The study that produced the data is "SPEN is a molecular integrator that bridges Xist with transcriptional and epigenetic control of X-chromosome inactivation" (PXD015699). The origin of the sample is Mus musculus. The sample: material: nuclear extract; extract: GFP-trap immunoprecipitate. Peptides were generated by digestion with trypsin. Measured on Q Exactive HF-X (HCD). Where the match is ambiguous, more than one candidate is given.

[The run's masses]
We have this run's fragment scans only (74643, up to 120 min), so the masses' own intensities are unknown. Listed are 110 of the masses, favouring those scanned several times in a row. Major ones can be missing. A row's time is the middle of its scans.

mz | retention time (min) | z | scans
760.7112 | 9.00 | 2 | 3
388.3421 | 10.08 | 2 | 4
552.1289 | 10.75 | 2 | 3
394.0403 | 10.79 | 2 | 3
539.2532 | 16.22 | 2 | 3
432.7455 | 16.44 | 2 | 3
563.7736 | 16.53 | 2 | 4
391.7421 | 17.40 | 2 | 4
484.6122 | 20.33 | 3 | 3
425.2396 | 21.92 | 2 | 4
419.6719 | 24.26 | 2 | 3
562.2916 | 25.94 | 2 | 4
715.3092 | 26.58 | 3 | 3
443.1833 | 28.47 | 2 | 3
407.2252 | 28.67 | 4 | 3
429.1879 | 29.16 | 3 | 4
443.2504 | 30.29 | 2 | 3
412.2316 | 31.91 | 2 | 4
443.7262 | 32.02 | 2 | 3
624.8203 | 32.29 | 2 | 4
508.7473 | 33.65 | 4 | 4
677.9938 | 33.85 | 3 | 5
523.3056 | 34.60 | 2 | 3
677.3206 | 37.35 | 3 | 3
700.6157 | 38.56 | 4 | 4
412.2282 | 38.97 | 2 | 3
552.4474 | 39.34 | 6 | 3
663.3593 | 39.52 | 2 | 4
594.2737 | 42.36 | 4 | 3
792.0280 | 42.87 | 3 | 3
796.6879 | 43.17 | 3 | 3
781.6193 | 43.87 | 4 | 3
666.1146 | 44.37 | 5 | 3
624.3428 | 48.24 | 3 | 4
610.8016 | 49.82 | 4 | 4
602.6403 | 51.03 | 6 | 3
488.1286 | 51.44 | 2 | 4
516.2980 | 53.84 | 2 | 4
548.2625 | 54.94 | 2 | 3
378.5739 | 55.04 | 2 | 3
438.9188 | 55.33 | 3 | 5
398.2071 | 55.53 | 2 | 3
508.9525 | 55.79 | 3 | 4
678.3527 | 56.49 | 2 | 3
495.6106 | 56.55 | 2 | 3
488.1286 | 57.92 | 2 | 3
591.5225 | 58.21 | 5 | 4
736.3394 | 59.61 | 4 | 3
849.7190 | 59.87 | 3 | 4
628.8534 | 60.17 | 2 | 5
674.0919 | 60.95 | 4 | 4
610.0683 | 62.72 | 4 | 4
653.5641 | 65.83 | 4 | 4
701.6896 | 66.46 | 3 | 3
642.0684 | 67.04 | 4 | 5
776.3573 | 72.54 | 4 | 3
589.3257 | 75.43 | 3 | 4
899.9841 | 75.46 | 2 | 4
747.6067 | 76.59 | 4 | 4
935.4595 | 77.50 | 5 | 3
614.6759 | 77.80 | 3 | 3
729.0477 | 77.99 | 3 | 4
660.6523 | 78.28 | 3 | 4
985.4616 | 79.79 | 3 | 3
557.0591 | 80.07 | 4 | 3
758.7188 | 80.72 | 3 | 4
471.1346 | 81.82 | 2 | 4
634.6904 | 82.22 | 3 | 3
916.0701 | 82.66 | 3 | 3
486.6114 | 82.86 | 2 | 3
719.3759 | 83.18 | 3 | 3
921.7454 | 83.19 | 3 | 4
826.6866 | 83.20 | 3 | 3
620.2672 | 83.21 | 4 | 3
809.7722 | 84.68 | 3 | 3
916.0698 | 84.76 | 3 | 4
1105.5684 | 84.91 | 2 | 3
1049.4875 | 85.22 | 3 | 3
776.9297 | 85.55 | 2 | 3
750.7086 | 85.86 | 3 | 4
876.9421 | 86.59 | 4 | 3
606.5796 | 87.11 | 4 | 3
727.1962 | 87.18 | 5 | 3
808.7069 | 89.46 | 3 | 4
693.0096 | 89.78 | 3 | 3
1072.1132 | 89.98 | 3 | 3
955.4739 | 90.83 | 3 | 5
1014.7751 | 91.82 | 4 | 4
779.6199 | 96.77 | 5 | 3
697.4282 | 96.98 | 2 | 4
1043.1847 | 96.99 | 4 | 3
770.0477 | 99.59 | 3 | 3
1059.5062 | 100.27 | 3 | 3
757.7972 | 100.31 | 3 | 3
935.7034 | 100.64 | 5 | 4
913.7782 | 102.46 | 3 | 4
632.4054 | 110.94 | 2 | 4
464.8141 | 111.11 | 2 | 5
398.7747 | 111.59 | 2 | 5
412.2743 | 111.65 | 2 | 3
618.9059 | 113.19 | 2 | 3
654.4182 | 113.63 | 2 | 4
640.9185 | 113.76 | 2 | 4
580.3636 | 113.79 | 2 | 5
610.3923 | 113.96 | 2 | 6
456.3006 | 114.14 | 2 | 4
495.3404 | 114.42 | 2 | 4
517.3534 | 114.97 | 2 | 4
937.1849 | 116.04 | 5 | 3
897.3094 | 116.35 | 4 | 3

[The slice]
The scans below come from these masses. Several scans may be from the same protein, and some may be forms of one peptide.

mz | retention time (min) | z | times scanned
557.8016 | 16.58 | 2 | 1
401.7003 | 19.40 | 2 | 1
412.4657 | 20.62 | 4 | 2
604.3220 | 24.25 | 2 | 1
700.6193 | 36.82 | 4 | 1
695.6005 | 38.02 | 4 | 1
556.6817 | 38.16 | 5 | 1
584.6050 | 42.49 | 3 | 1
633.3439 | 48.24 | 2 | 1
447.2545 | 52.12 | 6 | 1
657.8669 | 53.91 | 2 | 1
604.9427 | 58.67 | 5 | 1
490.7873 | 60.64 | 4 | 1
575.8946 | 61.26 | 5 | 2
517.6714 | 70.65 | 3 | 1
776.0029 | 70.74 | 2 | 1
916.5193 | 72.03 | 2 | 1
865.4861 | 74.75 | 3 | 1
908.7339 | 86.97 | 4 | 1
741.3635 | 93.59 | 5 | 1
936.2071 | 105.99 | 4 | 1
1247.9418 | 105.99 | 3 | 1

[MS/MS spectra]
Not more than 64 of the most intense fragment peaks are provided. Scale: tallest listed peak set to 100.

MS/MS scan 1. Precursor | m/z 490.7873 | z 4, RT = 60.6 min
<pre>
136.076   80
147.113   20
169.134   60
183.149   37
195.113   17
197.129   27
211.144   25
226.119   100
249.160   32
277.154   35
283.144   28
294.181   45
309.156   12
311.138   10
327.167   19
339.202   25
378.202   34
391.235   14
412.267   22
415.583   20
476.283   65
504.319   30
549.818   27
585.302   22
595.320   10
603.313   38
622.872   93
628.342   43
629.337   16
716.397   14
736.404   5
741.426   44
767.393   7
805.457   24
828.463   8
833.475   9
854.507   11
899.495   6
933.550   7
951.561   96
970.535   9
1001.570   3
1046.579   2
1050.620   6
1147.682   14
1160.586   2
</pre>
First choice: YLTPQLPPVPIISEHKK - near certain
Source protein: Krueppel-like factor 5 (Klf5, Q9Z0Z7)
Peak labels:
<pre>
136.076   80 [imm. Y]
147.113   20 [y1]
169.134   60 [int. PV-CO]
183.149   37 [int. LP-CO]
195.113   17 [int. PP]
197.129   27 [int. PV]
211.144   25 [int. LP]
226.119   100 [int. PQ]
249.160   32 [a2]
277.154   35 [b2]
283.144   28 [?]
294.181   45 [int. PPV]
309.156   12 [int. TPQ-H2O]
311.138   10 [?]
327.167   19 [int. TPQ]
339.202   25 [int. PQL]
378.202   34 [b3]
391.235   14 [int. PPVP]
412.267   22 [y3]
415.583   20 [y11+++]
476.283   65 [y8++]
504.319   30 [int. PPVPI]
549.818   27 [?]
585.302   22 [b5-H2O]
595.320   10 [?]
603.313   38 [b5]
622.872   93 [y11++]
628.342   43 [y5]
629.337   16 [?]
716.397   14 [b6]
736.404   5 [?]
741.426   44 [y6]
767.393   7 [?]
805.457   24 [?]
828.463   8 [?]
833.475   9 [?]
854.507   11 [y7]
899.495   6 [?]
933.550   7 [y8-H2O]
951.561   96 [y8]
970.535   9 [?]
1001.570   3 [?]
1046.579   2 [?]
1050.620   6 [y9]
1147.682   14 [y10]
1160.586   2 [?]
</pre>

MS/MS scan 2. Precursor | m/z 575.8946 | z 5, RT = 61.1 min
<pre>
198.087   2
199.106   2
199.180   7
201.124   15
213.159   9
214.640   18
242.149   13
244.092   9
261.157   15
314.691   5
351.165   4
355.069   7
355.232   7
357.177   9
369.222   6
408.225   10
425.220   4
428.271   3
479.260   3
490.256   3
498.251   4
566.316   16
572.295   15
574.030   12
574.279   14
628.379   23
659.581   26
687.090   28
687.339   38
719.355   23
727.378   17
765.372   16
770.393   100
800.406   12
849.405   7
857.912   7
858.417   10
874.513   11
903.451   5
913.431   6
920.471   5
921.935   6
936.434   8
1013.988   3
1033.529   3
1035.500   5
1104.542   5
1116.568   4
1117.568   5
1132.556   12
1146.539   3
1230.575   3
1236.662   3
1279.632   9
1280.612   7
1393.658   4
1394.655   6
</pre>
First choice: LQDLLHEALQDYELSQRHEEPRR - very likely
Source protein: Steroid hormone receptor ERR2 (Esrrb, Q61539)
Peak labels:
<pre>
198.087   2 [?]
199.106   2 [?]
199.180   7 [?]
201.124   15 [?]
213.159   9 [?]
214.640   18 [y3++]
242.149   13 [b2]
244.092   9 [?]
261.157   15 [?]
314.691   5 [?]
351.165   4 [?]
355.069   7 [?]
355.232   7 [?]
357.177   9 [b3]
369.222   6 [?]
408.225   10 [?]
425.220   4 [b7++]
428.271   3 [y3]
479.260   3 [int. DLLH]
490.256   3 [y7++]
498.251   4 [?]
566.316   16 [b5-NH3]
572.295   15 [parent-H2O^5]
574.030   12 [?]
574.279   14 [?]
628.379   23 [?]
659.581   26 [?]
687.090   28 [?]
687.339   38 [?]
719.355   23 [y17+++]
727.378   17 [?]
765.372   16 [?]
770.393   100 [?]
800.406   12 [y12++]
849.405   7 [y13-NH3++]
857.912   7 [y13++]
858.417   10 [y13++ iso1]
874.513   11 [?]
903.451   5 [b8-NH3]
913.431   6 [y14-NH3++]
920.471   5 [b8]
921.935   6 [y14++]
936.434   8 [?]
1013.988   3 [y16++]
1033.529   3 [?]
1035.500   5 [?]
1104.542   5 [?]
1116.568   4 [?]
1117.568   5 [?]
1132.556   12 [?]
1146.539   3 [?]
1230.575   3 [?]
1236.662   3 [?]
1279.632   9 [?]
1280.612   7 [?]
1393.658   4 [?]
1394.655   6 [?]
</pre>

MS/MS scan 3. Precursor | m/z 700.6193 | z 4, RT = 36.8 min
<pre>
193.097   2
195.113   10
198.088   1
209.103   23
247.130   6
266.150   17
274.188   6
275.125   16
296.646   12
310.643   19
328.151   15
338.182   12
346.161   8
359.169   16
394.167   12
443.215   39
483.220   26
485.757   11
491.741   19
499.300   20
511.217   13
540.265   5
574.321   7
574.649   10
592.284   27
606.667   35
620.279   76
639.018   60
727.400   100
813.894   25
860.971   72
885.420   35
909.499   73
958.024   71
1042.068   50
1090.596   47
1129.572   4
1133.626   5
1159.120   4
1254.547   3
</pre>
First choice: HAHHHPPAPPPAAGPRLPSEELVQTR - very likely
Source protein: Krueppel-like factor 5 (Klf5, Q9Z0Z7)
Peak labels:
<pre>
193.097   2 [?]
195.113   10 [int. PP]
198.088   1 [?]
209.103   23 [b2]
247.130   6 [int. HH-CO]
266.150   17 [int. PPA]
274.188   6 [?]
275.125   16 [int. HH]
296.646   12 [?]
310.643   19 [b5++]
328.151   15 [b3-H2O]
338.182   12 [?]
346.161   8 [b3]
359.169   16 [b6++]
394.167   12 [?]
443.215   39 [b8++]
483.220   26 [b4]
485.757   11 [?]
491.741   19 [b9++]
499.300   20 [?]
511.217   13 [?]
540.265   5 [b10++]
574.321   7 [y16+++]
574.649   10 [?]
592.284   27 [a5]
606.667   35 [y17+++]
620.279   76 [b5]
639.018   60 [y18+++]
727.400   100 [y21+++]
813.894   25 [?]
860.971   72 [y16++]
885.420   35 [b8]
909.499   73 [y17++]
958.024   71 [y18++]
1042.068   50 [y20++]
1090.596   47 [y21++]
1129.572   4 [?]
1133.626   5 [?]
1159.120   4 [y22++]
1254.547   3 [?]
</pre>

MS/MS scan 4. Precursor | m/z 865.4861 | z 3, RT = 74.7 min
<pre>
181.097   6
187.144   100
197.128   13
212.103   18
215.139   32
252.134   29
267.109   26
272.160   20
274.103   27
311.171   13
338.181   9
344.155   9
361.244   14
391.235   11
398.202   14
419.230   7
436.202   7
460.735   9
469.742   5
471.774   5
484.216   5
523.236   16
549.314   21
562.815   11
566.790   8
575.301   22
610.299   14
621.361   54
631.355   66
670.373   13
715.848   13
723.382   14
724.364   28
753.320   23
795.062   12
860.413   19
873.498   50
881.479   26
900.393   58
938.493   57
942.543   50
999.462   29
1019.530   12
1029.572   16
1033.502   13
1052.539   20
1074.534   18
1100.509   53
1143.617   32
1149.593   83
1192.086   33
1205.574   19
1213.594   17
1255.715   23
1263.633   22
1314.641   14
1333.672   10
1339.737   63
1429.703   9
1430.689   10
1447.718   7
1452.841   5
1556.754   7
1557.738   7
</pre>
First choice: LAIHNPNLPATLPVNSPTLPPVRY - very likely
Source protein: Krueppel-like factor 5 (Klf5, Q9Z0Z7)
Peak labels:
<pre>
181.097   6 [?]
187.144   100 [?]
197.128   13 [?]
212.103   18 [?]
215.139   32 [?]
252.134   29 [?]
267.109   26 [?]
272.160   20 [?]
274.103   27 [?]
311.171   13 [int. PVN]
338.181   9 [y2]
344.155   9 [?]
361.244   14 [?]
391.235   11 [?]
398.202   14 [int. PVNS]
419.230   7 [?]
436.202   7 [?]
460.735   9 [?]
469.742   5 [?]
471.774   5 [y8++]
484.216   5 [?]
523.236   16 [?]
549.314   21 [b5]
562.815   11 [b11-H2O++]
566.790   8 [?]
575.301   22 [?]
610.299   14 [?]
621.361   54 [?]
631.355   66 [y5]
670.373   13 [y12++]
715.848   13 [?]
723.382   14 [?]
724.364   28 [?]
753.320   23 [?]
795.062   12 [?]
860.413   19 [?]
873.498   50 [b8]
881.479   26 [?]
900.393   58 [?]
938.493   57 [?]
942.543   50 [y8]
999.462   29 [?]
1019.530   12 [?]
1029.572   16 [y9]
1033.502   13 [?]
1052.539   20 [?]
1074.534   18 [?]
1100.509   53 [?]
1143.617   32 [y10]
1149.593   83 [?]
1192.086   33 [?]
1205.574   19 [?]
1213.594   17 [?]
1255.715   23 [b12]
1263.633   22 [?]
1314.641   14 [?]
1333.672   10 [?]
1339.737   63 [y12]
1429.703   9 [?]
1430.689   10 [?]
1447.718   7 [?]
1452.841   5 [?]
1556.754   7 [?]
1557.738   7 [?]
</pre>

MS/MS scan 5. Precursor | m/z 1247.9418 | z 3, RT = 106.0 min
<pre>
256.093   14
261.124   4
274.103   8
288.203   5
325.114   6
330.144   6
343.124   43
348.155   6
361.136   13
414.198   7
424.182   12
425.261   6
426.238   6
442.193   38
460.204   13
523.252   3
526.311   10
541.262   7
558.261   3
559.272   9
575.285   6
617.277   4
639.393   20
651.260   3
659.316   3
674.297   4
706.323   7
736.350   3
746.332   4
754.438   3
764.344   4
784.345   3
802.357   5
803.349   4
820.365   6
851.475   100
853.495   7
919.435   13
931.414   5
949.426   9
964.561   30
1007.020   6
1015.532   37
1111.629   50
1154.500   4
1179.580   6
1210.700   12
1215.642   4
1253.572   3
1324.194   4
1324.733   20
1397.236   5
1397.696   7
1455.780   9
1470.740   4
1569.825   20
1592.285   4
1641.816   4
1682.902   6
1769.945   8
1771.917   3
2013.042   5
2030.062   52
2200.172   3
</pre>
First choice: DSASVVDQFFTDTEGIPYSINMNVFLPDITHLR - near certain
Source protein: Krueppel-like factor 5 (Klf5, Q9Z0Z7)
Peak labels:
<pre>
256.093   14 [b3-H2O]
261.124   4 [int. PY]
274.103   8 [b3]
288.203   5 [y2]
325.114   6 [?]
330.144   6 [int. PYS-H2O]
343.124   43 [b4-H2O]
348.155   6 [int. PYS]
361.136   13 [b4]
414.198   7 [?]
424.182   12 [?]
425.261   6 [y3]
426.238   6 [y7++]
442.193   38 [b5-H2O]
460.204   13 [b5]
523.252   3 [?]
526.311   10 [y4]
541.262   7 [b6-H2O]
558.261   3 [?]
559.272   9 [b6]
575.285   6 [int. PYSIN]
617.277   4 [?]
639.393   20 [y5]
651.260   3 [?]
659.316   3 [?]
674.297   4 [b7]
706.323   7 [int. PYSINM]
736.350   3 [?]
746.332   4 [?]
754.438   3 [?]
764.344   4 [?]
784.345   3 [b8-H2O]
802.357   5 [b8]
803.349   4 [?]
820.365   6 [?]
851.475   100 [y7]
853.495   7 [?]
919.435   13 [?]
931.414   5 [b9-H2O]
949.426   9 [b9]
964.561   30 [y8]
1007.020   6 [y17-NH3++]
1015.532   37 [y17++]
1111.629   50 [y9]
1154.500   4 [?]
1179.580   6 [?]
1210.700   12 [y10]
1215.642   4 [y21++]
1253.572   3 [?]
1324.194   4 [?]
1324.733   20 [y11]
1397.236   5 [?]
1397.696   7 [?]
1455.780   9 [y12]
1470.740   4 [y25++]
1569.825   20 [y13]
1592.285   4 [y27++]
1641.816   4 [y28++]
1682.902   6 [y14]
1769.945   8 [y15]
1771.917   3 [?]
2013.042   5 [y17-NH3]
2030.062   52 [y17]
2200.172   3 [y19]
</pre>

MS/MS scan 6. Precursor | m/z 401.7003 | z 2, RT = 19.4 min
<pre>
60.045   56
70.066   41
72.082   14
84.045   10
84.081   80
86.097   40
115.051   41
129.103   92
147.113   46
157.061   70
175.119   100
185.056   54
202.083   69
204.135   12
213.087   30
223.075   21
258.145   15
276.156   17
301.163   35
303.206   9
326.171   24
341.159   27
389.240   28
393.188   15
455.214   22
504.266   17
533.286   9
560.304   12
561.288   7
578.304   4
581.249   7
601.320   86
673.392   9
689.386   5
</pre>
First choice: SNPDLEK - near certain
Source protein: Krueppel-like factor 5 (Klf5, Q9Z0Z7)
Peak labels:
<pre>
60.045   56 [a1]
70.066   41 [imm. P]
72.082   14 [?]
84.045   10 [imm. E-H2O]
84.081   80 [imm. K-NH3]
86.097   40 [imm. L/I]
115.051   41 [?]
129.103   92 [y1-H2O]
147.113   46 [y1]
157.061   70 [?]
175.119   100 [?]
185.056   54 [b2-NH3]
202.083   69 [b2]
204.135   12 [?]
213.087   30 [int. PD]
223.075   21 [?]
258.145   15 [y2-H2O]
276.156   17 [y2]
301.163   35 [y5++]
303.206   9 [?]
326.171   24 [int. PDL]
341.159   27 [?]
389.240   28 [y3]
393.188   15 [parent-NH3++]
455.214   22 [int. PDLE]
504.266   17 [y4]
533.286   9 [?]
560.304   12 [?]
561.288   7 [?]
578.304   4 [?]
581.249   7 [?]
601.320   86 [y5]
673.392   9 [?]
689.386   5 [?]
</pre>

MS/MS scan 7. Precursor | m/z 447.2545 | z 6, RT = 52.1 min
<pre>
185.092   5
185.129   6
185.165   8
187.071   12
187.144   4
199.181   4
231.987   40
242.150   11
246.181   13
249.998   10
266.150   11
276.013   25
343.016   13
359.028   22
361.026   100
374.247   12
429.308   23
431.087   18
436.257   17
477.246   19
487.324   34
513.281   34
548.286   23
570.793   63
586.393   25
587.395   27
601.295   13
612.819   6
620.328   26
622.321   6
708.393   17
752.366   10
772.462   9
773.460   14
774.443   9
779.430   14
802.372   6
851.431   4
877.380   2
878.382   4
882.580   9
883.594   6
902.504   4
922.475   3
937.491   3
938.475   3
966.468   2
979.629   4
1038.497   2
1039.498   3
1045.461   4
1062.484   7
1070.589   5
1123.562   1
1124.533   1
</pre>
First choice: RLDSENSPYLNLPISPPAKKPLTK - very likely
Source protein: Steroid hormone receptor ERR2 (Esrrb, Q61539)
Peak labels:
<pre>
185.092   5 [?]
185.129   6 [?]
185.165   8 [?]
187.071   12 [?]
187.144   4 [?]
199.181   4 [?]
231.987   40 [?]
242.150   11 [?]
246.181   13 [?]
249.998   10 [?]
266.150   11 [?]
276.013   25 [?]
343.016   13 [?]
359.028   22 [?]
361.026   100 [?]
374.247   12 [?]
429.308   23 [?]
431.087   18 [?]
436.257   17 [?]
477.246   19 [?]
487.324   34 [?]
513.281   34 [?]
548.286   23 [?]
570.793   63 [?]
586.393   25 [y5]
587.395   27 [?]
601.295   13 [b5]
612.819   6 [?]
620.328   26 [?]
622.321   6 [?]
708.393   17 [?]
752.366   10 [?]
772.462   9 [?]
773.460   14 [?]
774.443   9 [?]
779.430   14 [?]
802.372   6 [b7]
851.431   4 [?]
877.380   2 [?]
878.382   4 [?]
882.580   9 [y8]
883.594   6 [?]
902.504   4 [?]
922.475   3 [?]
937.491   3 [?]
938.475   3 [b17-H2O++]
966.468   2 [?]
979.629   4 [y9]
1038.497   2 [?]
1039.498   3 [?]
1045.461   4 [b9-NH3]
1062.484   7 [b9]
1070.589   5 [?]
1123.562   1 [?]
1124.533   1 [?]
</pre>

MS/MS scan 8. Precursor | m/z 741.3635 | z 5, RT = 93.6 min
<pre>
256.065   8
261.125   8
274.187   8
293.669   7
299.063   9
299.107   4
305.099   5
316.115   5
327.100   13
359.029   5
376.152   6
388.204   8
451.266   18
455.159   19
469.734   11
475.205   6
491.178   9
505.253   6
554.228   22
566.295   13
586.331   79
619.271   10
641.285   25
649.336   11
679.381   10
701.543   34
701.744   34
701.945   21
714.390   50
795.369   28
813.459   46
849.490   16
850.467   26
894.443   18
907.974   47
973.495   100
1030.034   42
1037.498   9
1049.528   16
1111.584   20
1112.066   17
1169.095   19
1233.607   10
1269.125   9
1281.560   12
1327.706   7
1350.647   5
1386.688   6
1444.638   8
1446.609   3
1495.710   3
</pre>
First choice: SLPYDDKLAYAEDYIMDEEHSRLVGLLDLYR - very likely
Source protein: Steroid hormone receptor ERR2 (Esrrb, Q61539)
Peak labels:
<pre>
256.065   8 [?]
261.125   8 [?]
274.187   8 [?]
293.669   7 [?]
299.063   9 [?]
299.107   4 [?]
305.099   5 [?]
316.115   5 [int. AED]
327.100   13 [?]
359.029   5 [?]
376.152   6 [int. PYD]
388.204   8 [?]
451.266   18 [y3]
455.159   19 [?]
469.734   11 [?]
475.205   6 [?]
491.178   9 [int. PYDD]
505.253   6 [?]
554.228   22 [?]
566.295   13 [y4]
586.331   79 [?]
619.271   10 [int. PYDDK]
641.285   25 [?]
649.336   11 [y16+++]
679.381   10 [y5]
701.543   34 [?]
701.744   34 [?]
701.945   21 [?]
714.390   50 [?]
795.369   28 [?]
813.459   46 [?]
849.490   16 [y7]
850.467   26 [y14++]
894.443   18 [?]
907.974   47 [y15++]
973.495   100 [y16++]
1030.034   42 [y17++]
1037.498   9 [?]
1049.528   16 [?]
1111.584   20 [y18++]
1112.066   17 [?]
1169.095   19 [y19++]
1233.607   10 [y20++]
1269.125   9 [y21++]
1281.560   12 [?]
1327.706   7 [?]
1350.647   5 [y22++]
1386.688   6 [?]
1444.638   8 [?]
1446.609   3 [?]
1495.710   3 [?]
</pre>

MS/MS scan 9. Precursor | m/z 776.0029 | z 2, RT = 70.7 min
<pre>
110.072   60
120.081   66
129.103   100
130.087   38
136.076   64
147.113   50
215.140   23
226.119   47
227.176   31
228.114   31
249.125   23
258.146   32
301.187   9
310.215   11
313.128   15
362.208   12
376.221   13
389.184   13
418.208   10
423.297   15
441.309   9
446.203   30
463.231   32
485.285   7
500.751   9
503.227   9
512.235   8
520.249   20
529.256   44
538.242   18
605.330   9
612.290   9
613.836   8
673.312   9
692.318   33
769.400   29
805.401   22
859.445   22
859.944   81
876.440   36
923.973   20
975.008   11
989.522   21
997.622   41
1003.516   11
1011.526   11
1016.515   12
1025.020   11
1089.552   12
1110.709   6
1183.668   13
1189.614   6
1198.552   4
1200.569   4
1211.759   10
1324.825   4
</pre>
First choice: LLLTLPLLRQTAAK - very likely
Source protein: Steroid hormone receptor ERR2 (Esrrb, Q61539)
Peak labels:
<pre>
110.072   60 [?]
120.081   66 [?]
129.103   100 [y1-H2O]
130.087   38 [y1-NH3]
136.076   64 [?]
147.113   50 [y1]
215.140   23 [?]
226.119   47 [?]
227.176   31 [b2]
228.114   31 [?]
249.125   23 [?]
258.146   32 [?]
301.187   9 [?]
310.215   11 [?]
313.128   15 [?]
362.208   12 [?]
376.221   13 [?]
389.184   13 [?]
418.208   10 [?]
423.297   15 [b4-H2O]
441.309   9 [b4]
446.203   30 [?]
463.231   32 [?]
485.285   7 [?]
500.751   9 [?]
503.227   9 [?]
512.235   8 [?]
520.249   20 [?]
529.256   44 [?]
538.242   18 [?]
605.330   9 [?]
612.290   9 [?]
613.836   8 [?]
673.312   9 [?]
692.318   33 [?]
769.400   29 [?]
805.401   22 [?]
859.445   22 [?]
859.944   81 [?]
876.440   36 [?]
923.973   20 [?]
975.008   11 [?]
989.522   21 [?]
997.622   41 [y9]
1003.516   11 [?]
1011.526   11 [?]
1016.515   12 [?]
1025.020   11 [?]
1089.552   12 [?]
1110.709   6 [y10]
1183.668   13 [?]
1189.614   6 [?]
1198.552   4 [?]
1200.569   4 [?]
1211.759   10 [y11]
1324.825   4 [y12]
</pre>
Probable second peptide in the scan: SFQEALAIYPPCGR (2+, m/z 776.39): y5 529.26, y6 692.32, y7 805.40, y8 876.44, y9 989.52, y11 1189.61

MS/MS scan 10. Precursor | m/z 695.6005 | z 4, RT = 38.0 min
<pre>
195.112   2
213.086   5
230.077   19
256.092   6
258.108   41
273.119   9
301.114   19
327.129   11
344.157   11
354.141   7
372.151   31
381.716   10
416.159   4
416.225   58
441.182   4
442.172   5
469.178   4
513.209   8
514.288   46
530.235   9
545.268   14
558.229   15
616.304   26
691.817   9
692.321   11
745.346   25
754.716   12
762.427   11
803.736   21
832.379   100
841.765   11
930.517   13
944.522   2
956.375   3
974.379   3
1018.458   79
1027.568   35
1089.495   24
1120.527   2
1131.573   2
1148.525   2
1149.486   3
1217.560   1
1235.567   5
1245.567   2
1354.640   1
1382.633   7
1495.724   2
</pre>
First choice: DAALFSGDDLKHAHHHPPAPPPAAGPR - very likely
Source protein: Krueppel-like factor 5 (Klf5, Q9Z0Z7)
Peak labels:
<pre>
195.112   2 [?]
213.086   5 [?]
230.077   19 [?]
256.092   6 [?]
258.108   41 [b3]
273.119   9 [?]
301.114   19 [?]
327.129   11 [?]
344.157   11 [?]
354.141   7 [?]
372.151   31 [?]
381.716   10 [y8++]
416.159   4 [?]
416.225   58 [?]
441.182   4 [?]
442.172   5 [?]
469.178   4 [?]
513.209   8 [?]
514.288   46 [y11++]
530.235   9 [?]
545.268   14 [?]
558.229   15 [?]
616.304   26 [?]
691.817   9 [?]
692.321   11 [?]
745.346   25 [?]
754.716   12 [y22+++]
762.427   11 [y8]
803.736   21 [y23+++]
832.379   100 [?]
841.765   11 [?]
930.517   13 [y10]
944.522   2 [y18++]
956.375   3 [?]
974.379   3 [?]
1018.458   79 [?]
1027.568   35 [y11]
1089.495   24 [?]
1120.527   2 [?]
1131.573   2 [y22++]
1148.525   2 [?]
1149.486   3 [?]
1217.560   1 [?]
1235.567   5 [?]
1245.567   2 [?]
1354.640   1 [?]
1382.633   7 [?]
1495.724   2 [?]
</pre>
Probable second peptide in the scan: GGDAAWSEAEPGSR (2+, m/z 695.31): b3 230.08, b4 301.11, b5 372.15, y4 416.23, y5 545.27, b6 558.23, y6 616.30, y7 745.35, y8 832.38, y9 1018.46, y10 1089.50

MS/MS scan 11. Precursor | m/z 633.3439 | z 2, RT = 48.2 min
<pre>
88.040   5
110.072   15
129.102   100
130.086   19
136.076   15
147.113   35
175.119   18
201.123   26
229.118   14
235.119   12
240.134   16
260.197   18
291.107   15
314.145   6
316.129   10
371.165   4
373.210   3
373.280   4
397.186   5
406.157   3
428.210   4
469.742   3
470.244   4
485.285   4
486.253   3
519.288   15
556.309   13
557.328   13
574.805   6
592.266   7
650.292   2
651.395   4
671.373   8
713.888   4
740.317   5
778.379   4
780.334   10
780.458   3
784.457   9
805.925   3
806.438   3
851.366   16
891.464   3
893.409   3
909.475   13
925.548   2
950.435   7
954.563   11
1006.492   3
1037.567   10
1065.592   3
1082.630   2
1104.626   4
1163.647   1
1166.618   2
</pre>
First choice: VEKEEFMILK - near certain
Source protein: Steroid hormone receptor ERR2 (Esrrb, Q61539)
Peak labels:
<pre>
88.040   5 [?]
110.072   15 [?]
129.102   100 [y1-H2O]
130.086   19 [y1-NH3]
136.076   15 [?]
147.113   35 [y1]
175.119   18 [?]
201.123   26 [a2]
229.118   14 [b2]
235.119   12 [?]
240.134   16 [?]
260.197   18 [y2]
291.107   15 [?]
314.145   6 [?]
316.129   10 [?]
371.165   4 [?]
373.210   3 [?]
373.280   4 [y3]
397.186   5 [?]
406.157   3 [?]
428.210   4 [?]
469.742   3 [?]
470.244   4 [?]
485.285   4 [?]
486.253   3 [b4]
519.288   15 [y8++]
556.309   13 [?]
557.328   13 [?]
574.805   6 [y9-H2O++]
592.266   7 [?]
650.292   2 [?]
651.395   4 [y5]
671.373   8 [?]
713.888   4 [?]
740.317   5 [?]
778.379   4 [?]
780.334   10 [?]
780.458   3 [?]
784.457   9 [?]
805.925   3 [?]
806.438   3 [?]
851.366   16 [?]
891.464   3 [y7-H2O]
893.409   3 [b7]
909.475   13 [y7]
925.548   2 [?]
950.435   7 [?]
954.563   11 [?]
1006.492   3 [b8]
1037.567   10 [y8]
1065.592   3 [?]
1082.630   2 [?]
1104.626   4 [?]
1163.647   1 [?]
1166.618   2 [y9]
</pre>

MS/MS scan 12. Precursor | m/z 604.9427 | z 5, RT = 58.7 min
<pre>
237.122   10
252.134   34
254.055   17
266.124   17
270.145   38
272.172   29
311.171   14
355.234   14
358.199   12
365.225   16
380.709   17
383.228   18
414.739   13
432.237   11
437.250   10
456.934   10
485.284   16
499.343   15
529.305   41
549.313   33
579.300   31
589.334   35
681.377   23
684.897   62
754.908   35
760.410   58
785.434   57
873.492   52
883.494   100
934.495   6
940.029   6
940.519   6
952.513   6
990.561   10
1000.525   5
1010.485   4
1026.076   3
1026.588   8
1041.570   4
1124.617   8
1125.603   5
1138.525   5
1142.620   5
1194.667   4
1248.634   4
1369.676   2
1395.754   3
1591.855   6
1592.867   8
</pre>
Against scan 4, the neutral mass is about 426.24 Da heavier. The peaks in common include that scan's b5 and b8. Moved by the same mass, divided by the ion's charge: that scan's y8++ to 684.90 (y11++ here), y12++ to 883.49 (y15++ here).
First choice: LAIHNPNLPATLPVNSPTLPPVRYNRR - very likely
Source protein: Krueppel-like factor 5 (Klf5, Q9Z0Z7)
Peak labels:
<pre>
237.122   10 [?]
252.134   34 [int. PAT-H2O]
254.055   17 [?]
266.124   17 [?]
270.145   38 [int. PAT]
272.172   29 [?]
311.171   14 [int. PVN]
355.234   14 [?]
358.199   12 [?]
365.225   16 [?]
380.709   17 [b7++]
383.228   18 [int. LPAT]
414.739   13 [?]
432.237   11 [?]
437.250   10 [b8++]
456.934   10 [y11+++]
485.284   16 [?]
499.343   15 [?]
529.305   41 [y8++]
549.313   33 [b5]
579.300   31 [?]
589.334   35 [y15+++]
681.377   23 [?]
684.897   62 [y11++]
754.908   35 [?]
760.410   58 [b7]
785.434   57 [y13++]
873.492   52 [b8]
883.494   100 [y15++]
934.495   6 [?]
940.029   6 [y16++]
940.519   6 [?]
952.513   6 [?]
990.561   10 [y17++]
1000.525   5 [?]
1010.485   4 [?]
1026.076   3 [y18++]
1026.588   8 [?]
1041.570   4 [?]
1124.617   8 [b11-H2O]
1125.603   5 [b11-NH3]
1138.525   5 [?]
1142.620   5 [?]
1194.667   4 [?]
1248.634   4 [?]
1369.676   2 [?]
1395.754   3 [?]
1591.855   6 [?]
1592.867   8 [?]
</pre>

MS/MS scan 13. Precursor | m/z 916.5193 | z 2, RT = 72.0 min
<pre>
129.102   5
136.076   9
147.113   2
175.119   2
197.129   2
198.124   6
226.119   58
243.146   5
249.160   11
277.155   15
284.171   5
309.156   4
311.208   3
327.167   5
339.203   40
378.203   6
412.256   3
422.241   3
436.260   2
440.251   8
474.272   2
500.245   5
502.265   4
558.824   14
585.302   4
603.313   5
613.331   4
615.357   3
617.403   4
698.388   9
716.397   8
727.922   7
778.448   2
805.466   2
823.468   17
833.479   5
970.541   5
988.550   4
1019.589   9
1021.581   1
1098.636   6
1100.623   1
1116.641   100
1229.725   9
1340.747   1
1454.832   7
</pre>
Relative to scan 1, the neutral mass is about 128.10 Da lighter. The peaks in common include scan 1's b2, b3, b5, b6 and y1. Moved by the same mass: scan 1's y3 to 284.17 (y2 here), y5 to 500.25 (y4 here), y6 to 613.33 (y5 here), y8 to 823.47 (y7 here), y10 to 1019.59 (y9 here).
First choice: YLTPQLPPVPIISEHK - near certain
Source protein: Krueppel-like factor 5 (Klf5, Q9Z0Z7)
Peak labels:
<pre>
129.102   5 [y1-H2O]
136.076   9 [imm. Y]
147.113   2 [y1]
175.119   2 [?]
197.129   2 [int. PV]
198.124   6 [int. PQ-CO]
226.119   58 [int. PQ]
243.146   5 [?]
249.160   11 [a2]
277.155   15 [b2]
284.171   5 [y2]
309.156   4 [int. TPQ-H2O]
311.208   3 [?]
327.167   5 [int. TPQ]
339.203   40 [int. PQL]
378.203   6 [b3]
412.256   3 [?]
422.241   3 [?]
436.260   2 [?]
440.251   8 [int. LTPQ]
474.272   2 [?]
500.245   5 [y4]
502.265   4 [?]
558.824   14 [y10++]
585.302   4 [b5-H2O]
603.313   5 [b5]
613.331   4 [y5]
615.357   3 [?]
617.403   4 [int. PPVPII]
698.388   9 [b6-H2O]
716.397   8 [b6]
727.922   7 [y13++]
778.448   2 [y14++]
805.466   2 [?]
823.468   17 [y7]
833.479   5 [?]
970.541   5 [?]
988.550   4 [?]
1019.589   9 [y9]
1021.581   1 [?]
1098.636   6 [y10-H2O]
1100.623   1 [?]
1116.641   100 [y10]
1229.725   9 [y11]
1340.747   1 [y12-NH3]
1454.832   7 [y13]
</pre>

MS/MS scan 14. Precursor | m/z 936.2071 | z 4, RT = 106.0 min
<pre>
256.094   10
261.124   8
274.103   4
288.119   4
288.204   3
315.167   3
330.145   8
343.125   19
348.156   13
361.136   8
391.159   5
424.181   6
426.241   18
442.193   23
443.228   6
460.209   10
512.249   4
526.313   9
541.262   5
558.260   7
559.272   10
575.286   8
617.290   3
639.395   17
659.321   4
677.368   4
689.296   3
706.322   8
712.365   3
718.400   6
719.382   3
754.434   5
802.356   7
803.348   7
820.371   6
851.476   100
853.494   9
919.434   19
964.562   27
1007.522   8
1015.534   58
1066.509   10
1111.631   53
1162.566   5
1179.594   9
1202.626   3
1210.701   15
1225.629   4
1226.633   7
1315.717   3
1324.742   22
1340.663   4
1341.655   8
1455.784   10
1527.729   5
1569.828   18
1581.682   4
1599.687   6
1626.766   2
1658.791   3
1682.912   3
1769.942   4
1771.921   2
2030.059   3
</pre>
The same neutral mass as scan 5, in a different charge state and at about the same time. Shared peaks include scan 5's y10, y11, y12, y13, y14, y15, y17 and y17++.
First choice: DSASVVDQFFTDTEGIPYSINMNVFLPDITHLR - near certain
Source protein: Krueppel-like factor 5 (Klf5, Q9Z0Z7)
Peak labels:
<pre>
256.094   10 [b3-H2O]
261.124   8 [int. PY]
274.103   4 [b3]
288.119   4 [int. TEG]
288.204   3 [y2]
315.167   3 [int. SIN]
330.145   8 [int. PYS-H2O]
343.125   19 [b4-H2O]
348.156   13 [int. PYS]
361.136   8 [b4]
391.159   5 [int. DQF]
424.181   6 [?]
426.241   18 [y7++]
442.193   23 [b5-H2O]
443.228   6 [?]
460.209   10 [b5]
512.249   4 [?]
526.313   9 [y4]
541.262   5 [b6-H2O]
558.260   7 [?]
559.272   10 [b6]
575.286   8 [int. PYSIN]
617.290   3 [?]
639.395   17 [y5]
659.321   4 [?]
677.368   4 [int. PDITHL]
689.296   3 [?]
706.322   8 [int. PYSINM]
712.365   3 [?]
718.400   6 [?]
719.382   3 [?]
754.434   5 [?]
802.356   7 [b8]
803.348   7 [?]
820.371   6 [?]
851.476   100 [y7]
853.494   9 [?]
919.434   19 [?]
964.562   27 [y8]
1007.522   8 [?]
1015.534   58 [y17++]
1066.509   10 [?]
1111.631   53 [y9]
1162.566   5 [?]
1179.594   9 [?]
1202.626   3 [?]
1210.701   15 [y10]
1225.629   4 [?]
1226.633   7 [?]
1315.717   3 [?]
1324.742   22 [y11]
1340.663   4 [?]
1341.655   8 [?]
1455.784   10 [y12]
1527.729   5 [?]
1569.828   18 [y13]
1581.682   4 [b15-H2O]
1599.687   6 [b15]
1626.766   2 [?]
1658.791   3 [?]
1682.912   3 [y14]
1769.942   4 [y15]
1771.921   2 [?]
2030.059   3 [y17]
</pre>

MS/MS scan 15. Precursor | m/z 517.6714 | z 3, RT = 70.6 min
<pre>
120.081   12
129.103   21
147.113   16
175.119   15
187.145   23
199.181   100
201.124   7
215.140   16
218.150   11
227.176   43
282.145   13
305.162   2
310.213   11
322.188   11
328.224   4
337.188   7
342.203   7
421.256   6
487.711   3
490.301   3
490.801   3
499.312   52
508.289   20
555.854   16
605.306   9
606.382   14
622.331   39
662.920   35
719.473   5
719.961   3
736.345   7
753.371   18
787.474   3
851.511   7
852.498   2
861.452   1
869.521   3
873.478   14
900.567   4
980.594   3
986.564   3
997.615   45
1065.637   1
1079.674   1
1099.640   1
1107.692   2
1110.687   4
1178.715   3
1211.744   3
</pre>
The same neutral mass as scan 9, at another charge and at about the same time. Recurring here: scan 9's b2, y1, y9 and y11.
First choice: LLLTLPLLRQTAAK - near certain
Source protein: Steroid hormone receptor ERR2 (Esrrb, Q61539)
Peak labels:
<pre>
120.081   12 [?]
129.103   21 [y1-H2O]
147.113   16 [y1]
175.119   15 [?]
187.145   23 [int. LT-CO]
199.181   100 [a2]
201.124   7 [y2-NH3]
215.140   16 [int. LT]
218.150   11 [y2]
227.176   43 [b2]
282.145   13 [?]
305.162   2 [?]
310.213   11 [int. LLT-H2O]
322.188   11 [?]
328.224   4 [int. LLT]
337.188   7 [?]
342.203   7 [?]
421.256   6 [?]
487.711   3 [?]
490.301   3 [y9-H2O++]
490.801   3 [y9-NH3++]
499.312   52 [y9++]
508.289   20 [?]
555.854   16 [y10++]
605.306   9 [?]
606.382   14 [y11++]
622.331   39 [?]
662.920   35 [y12++]
719.473   5 [?]
719.961   3 [?]
736.345   7 [?]
753.371   18 [?]
787.474   3 [y7]
851.511   7 [?]
852.498   2 [?]
861.452   1 [?]
869.521   3 [?]
873.478   14 [?]
900.567   4 [y8]
980.594   3 [y9-NH3]
986.564   3 [?]
997.615   45 [y9]
1065.637   1 [?]
1079.674   1 [?]
1099.640   1 [?]
1107.692   2 [?]
1110.687   4 [?]
1178.715   3 [?]
1211.744   3 [y11]
</pre>

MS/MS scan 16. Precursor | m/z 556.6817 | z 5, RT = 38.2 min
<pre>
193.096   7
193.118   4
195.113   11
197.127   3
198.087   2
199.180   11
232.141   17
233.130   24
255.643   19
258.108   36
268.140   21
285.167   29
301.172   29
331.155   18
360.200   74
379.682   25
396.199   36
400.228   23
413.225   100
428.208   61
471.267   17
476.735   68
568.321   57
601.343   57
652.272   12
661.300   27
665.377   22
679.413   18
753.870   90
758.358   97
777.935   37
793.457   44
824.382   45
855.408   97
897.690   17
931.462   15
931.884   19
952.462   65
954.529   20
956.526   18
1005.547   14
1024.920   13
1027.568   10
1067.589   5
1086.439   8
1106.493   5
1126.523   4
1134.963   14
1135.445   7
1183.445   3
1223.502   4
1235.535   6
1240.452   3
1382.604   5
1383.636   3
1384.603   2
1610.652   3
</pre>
First choice: DAALFSGDDLKHAHHHPPAPPPAAGPR - toss-up
Source protein: Krueppel-like factor 5 (Klf5, Q9Z0Z7), if the peptide is right
Peak labels:
<pre>
193.096   7 [?]
193.118   4 [?]
195.113   11 [?]
197.127   3 [?]
198.087   2 [?]
199.180   11 [?]
232.141   17 [?]
233.130   24 [?]
255.643   19 [?]
258.108   36 [b3]
268.140   21 [?]
285.167   29 [?]
301.172   29 [?]
331.155   18 [?]
360.200   74 [?]
379.682   25 [?]
396.199   36 [?]
400.228   23 [y4]
413.225   100 [?]
428.208   61 [?]
471.267   17 [y5]
476.735   68 [?]
568.321   57 [y6]
601.343   57 [?]
652.272   12 [?]
661.300   27 [?]
665.377   22 [y7]
679.413   18 [?]
753.870   90 [?]
758.358   97 [?]
777.935   37 [?]
793.457   44 [?]
824.382   45 [?]
855.408   97 [?]
897.690   17 [?]
931.462   15 [?]
931.884   19 [?]
952.462   65 [?]
954.529   20 [?]
956.526   18 [?]
1005.547   14 [?]
1024.920   13 [?]
1027.568   10 [y11]
1067.589   5 [?]
1086.439   8 [?]
1106.493   5 [?]
1126.523   4 [?]
1134.963   14 [?]
1135.445   7 [?]
1183.445   3 [?]
1223.502   4 [?]
1235.535   6 [?]
1240.452   3 [?]
1382.604   5 [?]
1383.636   3 [?]
1384.603   2 [?]
1610.652   3 [?]
</pre>

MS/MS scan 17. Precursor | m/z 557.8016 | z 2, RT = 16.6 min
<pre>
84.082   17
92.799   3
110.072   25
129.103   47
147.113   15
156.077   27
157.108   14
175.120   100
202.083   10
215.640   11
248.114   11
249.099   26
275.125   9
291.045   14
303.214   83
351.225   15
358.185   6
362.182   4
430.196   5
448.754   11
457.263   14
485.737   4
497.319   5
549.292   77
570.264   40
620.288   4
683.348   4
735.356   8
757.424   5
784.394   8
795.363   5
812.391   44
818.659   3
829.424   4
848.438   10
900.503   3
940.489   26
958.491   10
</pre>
First choice: RSNPDLEKR - near certain
Source protein: Krueppel-like factor 5 (Klf5, Q9Z0Z7)
Peak labels:
<pre>
84.082   17 [imm. K-NH3]
92.799   3 [?]
110.072   25 [?]
129.103   47 [?]
147.113   15 [?]
156.077   27 [?]
157.108   14 [y1-H2O]
175.120   100 [y1]
202.083   10 [int. SN]
215.640   11 [?]
248.114   11 [?]
249.099   26 [?]
275.125   9 [?]
291.045   14 [?]
303.214   83 [y2]
351.225   15 [?]
358.185   6 [b3]
362.182   4 [?]
430.196   5 [?]
448.754   11 [?]
457.263   14 [?]
485.737   4 [?]
497.319   5 [?]
549.292   77 [parent-NH3++]
570.264   40 [b5]
620.288   4 [?]
683.348   4 [b6]
735.356   8 [?]
757.424   5 [y6]
784.394   8 [a7]
795.363   5 [b7-NH3]
812.391   44 [b7]
818.659   3 [?]
829.424   4 [?]
848.438   10 [?]
900.503   3 [?]
940.489   26 [b8]
958.491   10 [y8]
</pre>

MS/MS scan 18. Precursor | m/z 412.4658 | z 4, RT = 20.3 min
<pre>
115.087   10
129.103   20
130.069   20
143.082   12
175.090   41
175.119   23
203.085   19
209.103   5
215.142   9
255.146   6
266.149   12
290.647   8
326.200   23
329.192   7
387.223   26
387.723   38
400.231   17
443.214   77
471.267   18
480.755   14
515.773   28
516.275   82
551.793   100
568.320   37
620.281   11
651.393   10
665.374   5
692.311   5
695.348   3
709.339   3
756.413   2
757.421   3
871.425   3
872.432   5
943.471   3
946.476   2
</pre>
Relative to scan 3, this peptide measures about 1152.61 Da lighter. Shared peaks include that scan's b2, b5 and b8++.
First choice: HAHHHPPAPPPAAGPR - near certain
Source protein: Krueppel-like factor 5 (Klf5, Q9Z0Z7)
Peak labels:
<pre>
115.087   10 [?]
129.103   20 [?]
130.069   20 [?]
143.082   12 [?]
175.090   41 [?]
175.119   23 [y1]
203.085   19 [?]
209.103   5 [b2]
215.142   9 [?]
255.146   6 [y2-NH3]
266.149   12 [int. PPA]
290.647   8 [?]
326.200   23 [?]
329.192   7 [y3]
387.223   26 [?]
387.723   38 [?]
400.231   17 [y4]
443.214   77 [b8++]
471.267   18 [y5]
480.755   14 [?]
515.773   28 [?]
516.275   82 [?]
551.793   100 [?]
568.320   37 [y6]
620.281   11 [b5]
651.393   10 [?]
665.374   5 [y7]
692.311   5 [?]
695.348   3 [?]
709.339   3 [?]
756.413   2 [?]
757.421   3 [?]
871.425   3 [?]
872.432   5 [?]
943.471   3 [?]
946.476   2 [?]
</pre>

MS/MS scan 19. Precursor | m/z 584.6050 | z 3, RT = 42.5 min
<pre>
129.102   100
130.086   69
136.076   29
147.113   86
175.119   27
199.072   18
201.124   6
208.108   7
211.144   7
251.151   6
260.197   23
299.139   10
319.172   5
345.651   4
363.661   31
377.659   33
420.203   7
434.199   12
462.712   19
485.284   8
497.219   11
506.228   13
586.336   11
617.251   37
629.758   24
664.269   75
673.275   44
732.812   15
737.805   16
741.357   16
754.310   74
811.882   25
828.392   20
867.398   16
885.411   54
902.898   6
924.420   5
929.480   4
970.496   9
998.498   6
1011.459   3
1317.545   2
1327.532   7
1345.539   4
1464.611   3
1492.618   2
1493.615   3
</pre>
First choice: (ac)-SSEDRHLGSSCGSFIK - near certain
Source protein: Steroid hormone receptor ERR2 (Esrrb, Q61539)
Peak labels:
<pre>
129.102   100 [y1-H2O]
130.086   69 [y1-NH3]
136.076   29 [?]
147.113   86 [y1]
175.119   27 [?]
199.072   18 [b2-H2O]
201.124   6 [?]
208.108   7 [?]
211.144   7 [?]
251.151   6 [int. HL]
260.197   23 [y2]
299.139   10 [?]
319.172   5 [?]
345.651   4 [?]
363.661   31 [?]
377.659   33 [b6++]
420.203   7 [?]
434.199   12 [b7++]
462.712   19 [b8++]
485.284   8 [?]
497.219   11 [b9-H2O++]
506.228   13 [b9++]
586.336   11 [?]
617.251   37 [b5]
629.758   24 [b12++]
664.269   75 [b13-H2O++]
673.275   44 [b13++]
732.812   15 [?]
737.805   16 [b14-H2O++]
741.357   16 [y7]
754.310   74 [b6]
811.882   25 [y15++]
828.392   20 [y8]
867.398   16 [b7]
885.411   54 [y9]
902.898   6 [?]
924.420   5 [b8]
929.480   4 [?]
970.496   9 [?]
998.498   6 [y10]
1011.459   3 [b9]
1317.545   2 [a13]
1327.532   7 [b13-H2O]
1345.539   4 [b13]
1464.611   3 [a14]
1492.618   2 [b14]
1493.615   3 [b14 iso1]
</pre>

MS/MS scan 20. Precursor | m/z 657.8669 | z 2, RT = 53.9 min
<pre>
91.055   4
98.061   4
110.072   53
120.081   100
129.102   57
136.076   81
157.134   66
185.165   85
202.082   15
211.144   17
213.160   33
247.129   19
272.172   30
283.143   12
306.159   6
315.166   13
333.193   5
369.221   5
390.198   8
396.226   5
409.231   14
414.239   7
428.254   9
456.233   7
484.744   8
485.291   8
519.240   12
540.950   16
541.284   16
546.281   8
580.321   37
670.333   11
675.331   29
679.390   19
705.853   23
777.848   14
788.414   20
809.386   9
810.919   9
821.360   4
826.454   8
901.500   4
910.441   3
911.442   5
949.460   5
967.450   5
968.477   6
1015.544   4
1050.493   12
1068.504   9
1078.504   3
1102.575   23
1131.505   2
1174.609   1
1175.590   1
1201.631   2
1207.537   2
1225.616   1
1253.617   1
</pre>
First choice: IVSNLLGVEQDK - near certain
Source protein: Steroid hormone receptor ERR2 (Esrrb, Q61539)
Peak labels:
<pre>
91.055   4 [?]
98.061   4 [?]
110.072   53 [?]
120.081   100 [?]
129.102   57 [y1-H2O]
136.076   81 [?]
157.134   66 [?]
185.165   85 [a2]
202.082   15 [?]
211.144   17 [?]
213.160   33 [b2]
247.129   19 [?]
272.172   30 [?]
283.143   12 [?]
306.159   6 [?]
315.166   13 [int. SNL]
333.193   5 [?]
369.221   5 [?]
390.198   8 [y3]
396.226   5 [b4-H2O]
409.231   14 [?]
414.239   7 [b4]
428.254   9 [int. SNLL]
456.233   7 [?]
484.744   8 [?]
485.291   8 [?]
519.240   12 [y4]
540.950   16 [?]
541.284   16 [?]
546.281   8 [?]
580.321   37 [?]
670.333   11 [?]
675.331   29 [y6]
679.390   19 [?]
705.853   23 [?]
777.848   14 [?]
788.414   20 [y7]
809.386   9 [?]
810.919   9 [?]
821.360   4 [?]
826.454   8 [?]
901.500   4 [y8]
910.441   3 [?]
911.442   5 [?]
949.460   5 [?]
967.450   5 [?]
968.477   6 [?]
1015.544   4 [y9]
1050.493   12 [?]
1068.504   9 [?]
1078.504   3 [?]
1102.575   23 [y10]
1131.505   2 [?]
1174.609   1 [?]
1175.590   1 [?]
1201.631   2 [?]
1207.537   2 [?]
1225.616   1 [?]
1253.617   1 [?]
</pre>

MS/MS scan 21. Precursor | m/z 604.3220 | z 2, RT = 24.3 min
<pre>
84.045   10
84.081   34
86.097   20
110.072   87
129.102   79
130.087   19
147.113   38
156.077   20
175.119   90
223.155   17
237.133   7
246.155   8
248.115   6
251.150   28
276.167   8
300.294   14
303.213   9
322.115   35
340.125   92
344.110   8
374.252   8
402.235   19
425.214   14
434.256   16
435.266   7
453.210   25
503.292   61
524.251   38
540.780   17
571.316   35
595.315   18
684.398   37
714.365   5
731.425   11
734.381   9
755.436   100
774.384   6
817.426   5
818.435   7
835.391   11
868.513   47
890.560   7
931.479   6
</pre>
First choice: SDHLALHMKR - near certain
Source protein: Krueppel-like factor 5 (Klf5, Q9Z0Z7) (or a close relative)
Peak labels:
<pre>
84.045   10 [?]
84.081   34 [imm. K-NH3]
86.097   20 [imm. L/I]
110.072   87 [imm. H]
129.102   79 [?]
130.087   19 [?]
147.113   38 [?]
156.077   20 [?]
175.119   90 [y1]
223.155   17 [int. HL-CO]
237.133   7 [?]
246.155   8 [?]
248.115   6 [?]
251.150   28 [int. HL]
276.167   8 [?]
300.294   14 [?]
303.213   9 [y2]
322.115   35 [b3-H2O]
340.125   92 [b3]
344.110   8 [?]
374.252   8 [?]
402.235   19 [?]
425.214   14 [a4]
434.256   16 [y3]
435.266   7 [?]
453.210   25 [b4]
503.292   61 [y8++]
524.251   38 [b5]
540.780   17 [?]
571.316   35 [y4]
595.315   18 [parent-H2O++]
684.398   37 [y5]
714.365   5 [?]
731.425   11 [?]
734.381   9 [?]
755.436   100 [y6]
774.384   6 [b7]
817.426   5 [?]
818.435   7 [?]
835.391   11 [?]
868.513   47 [y7]
890.560   7 [?]
931.479   6 [?]
</pre>

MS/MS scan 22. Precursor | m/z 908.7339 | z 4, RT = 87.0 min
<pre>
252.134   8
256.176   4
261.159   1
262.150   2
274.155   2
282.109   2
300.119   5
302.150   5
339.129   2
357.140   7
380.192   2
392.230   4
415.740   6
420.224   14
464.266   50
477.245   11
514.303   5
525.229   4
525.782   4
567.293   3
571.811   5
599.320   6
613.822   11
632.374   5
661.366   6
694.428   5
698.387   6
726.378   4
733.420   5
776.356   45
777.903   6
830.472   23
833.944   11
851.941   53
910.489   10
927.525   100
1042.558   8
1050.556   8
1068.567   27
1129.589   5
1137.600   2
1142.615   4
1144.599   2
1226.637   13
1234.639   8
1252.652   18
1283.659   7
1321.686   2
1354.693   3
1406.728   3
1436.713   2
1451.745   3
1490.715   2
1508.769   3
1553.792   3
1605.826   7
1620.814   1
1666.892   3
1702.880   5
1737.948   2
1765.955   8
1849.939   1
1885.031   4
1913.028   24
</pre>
First choice: unknown

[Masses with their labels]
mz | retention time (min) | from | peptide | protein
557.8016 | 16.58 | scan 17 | RSNPDLEKR | Klf5
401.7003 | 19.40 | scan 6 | SNPDLEK | Klf5
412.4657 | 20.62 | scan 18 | HAHHHPPAPPPAAGPR | Klf5
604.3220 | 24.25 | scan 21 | SDHLALHMKR | Klf5 (or a close relative)
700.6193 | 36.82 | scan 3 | HAHHHPPAPPPAAGPRLPSEELVQTR | Klf5
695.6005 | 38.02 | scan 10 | DAALFSGDDLKHAHHHPPAPPPAAGPR | Klf5
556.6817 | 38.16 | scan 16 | DAALFSGDDLKHAHHHPPAPPPAAGPR (uncertain) | Klf5, if the peptide is right
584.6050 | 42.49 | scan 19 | (ac)-SSEDRHLGSSCGSFIK | Esrrb
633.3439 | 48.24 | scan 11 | VEKEEFMILK | Esrrb
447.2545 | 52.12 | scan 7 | RLDSENSPYLNLPISPPAKKPLTK | Esrrb
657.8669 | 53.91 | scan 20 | IVSNLLGVEQDK | Esrrb
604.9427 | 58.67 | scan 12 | LAIHNPNLPATLPVNSPTLPPVRYNRR | Klf5
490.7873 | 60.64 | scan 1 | YLTPQLPPVPIISEHKK | Klf5
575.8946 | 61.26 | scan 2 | LQDLLHEALQDYELSQRHEEPRR | Esrrb
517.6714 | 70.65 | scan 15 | LLLTLPLLRQTAAK | Esrrb
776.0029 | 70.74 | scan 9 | LLLTLPLLRQTAAK | Esrrb
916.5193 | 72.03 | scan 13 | YLTPQLPPVPIISEHK | Klf5
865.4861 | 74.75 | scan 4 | LAIHNPNLPATLPVNSPTLPPVRY | Klf5
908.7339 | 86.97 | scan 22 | unknown | -
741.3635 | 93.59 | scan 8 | SLPYDDKLAYAEDYIMDEEHSRLVGLLDLYR | Esrrb
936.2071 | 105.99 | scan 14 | DSASVVDQFFTDTEGIPYSINMNVFLPDITHLR | Klf5
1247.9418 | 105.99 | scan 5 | DSASVVDQFFTDTEGIPYSINMNVFLPDITHLR | Klf5

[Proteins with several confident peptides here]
- Scans 1, 3, 4, 5, 6, 10, 12, 13, 14, 17, 18 and 21: 11 peptides of Krueppel-like factor 5 (Klf5, Q9Z0Z7). These scans cover residues 42-78, 84-100, 104-136, 325-359 and 434-443 of its 446 residues. 1 of the peptides could also come from a close relative. Scan 16 may belong here too.
- Scans 2, 7, 8, 9, 11, 15, 19 and 20: 7 peptides of Steroid hormone receptor ERR2 (Esrrb, Q61539). These scans cover residues 2-17, 188-223, 292-322, 336-345, 366-388 and 392-405 of its 433 residues.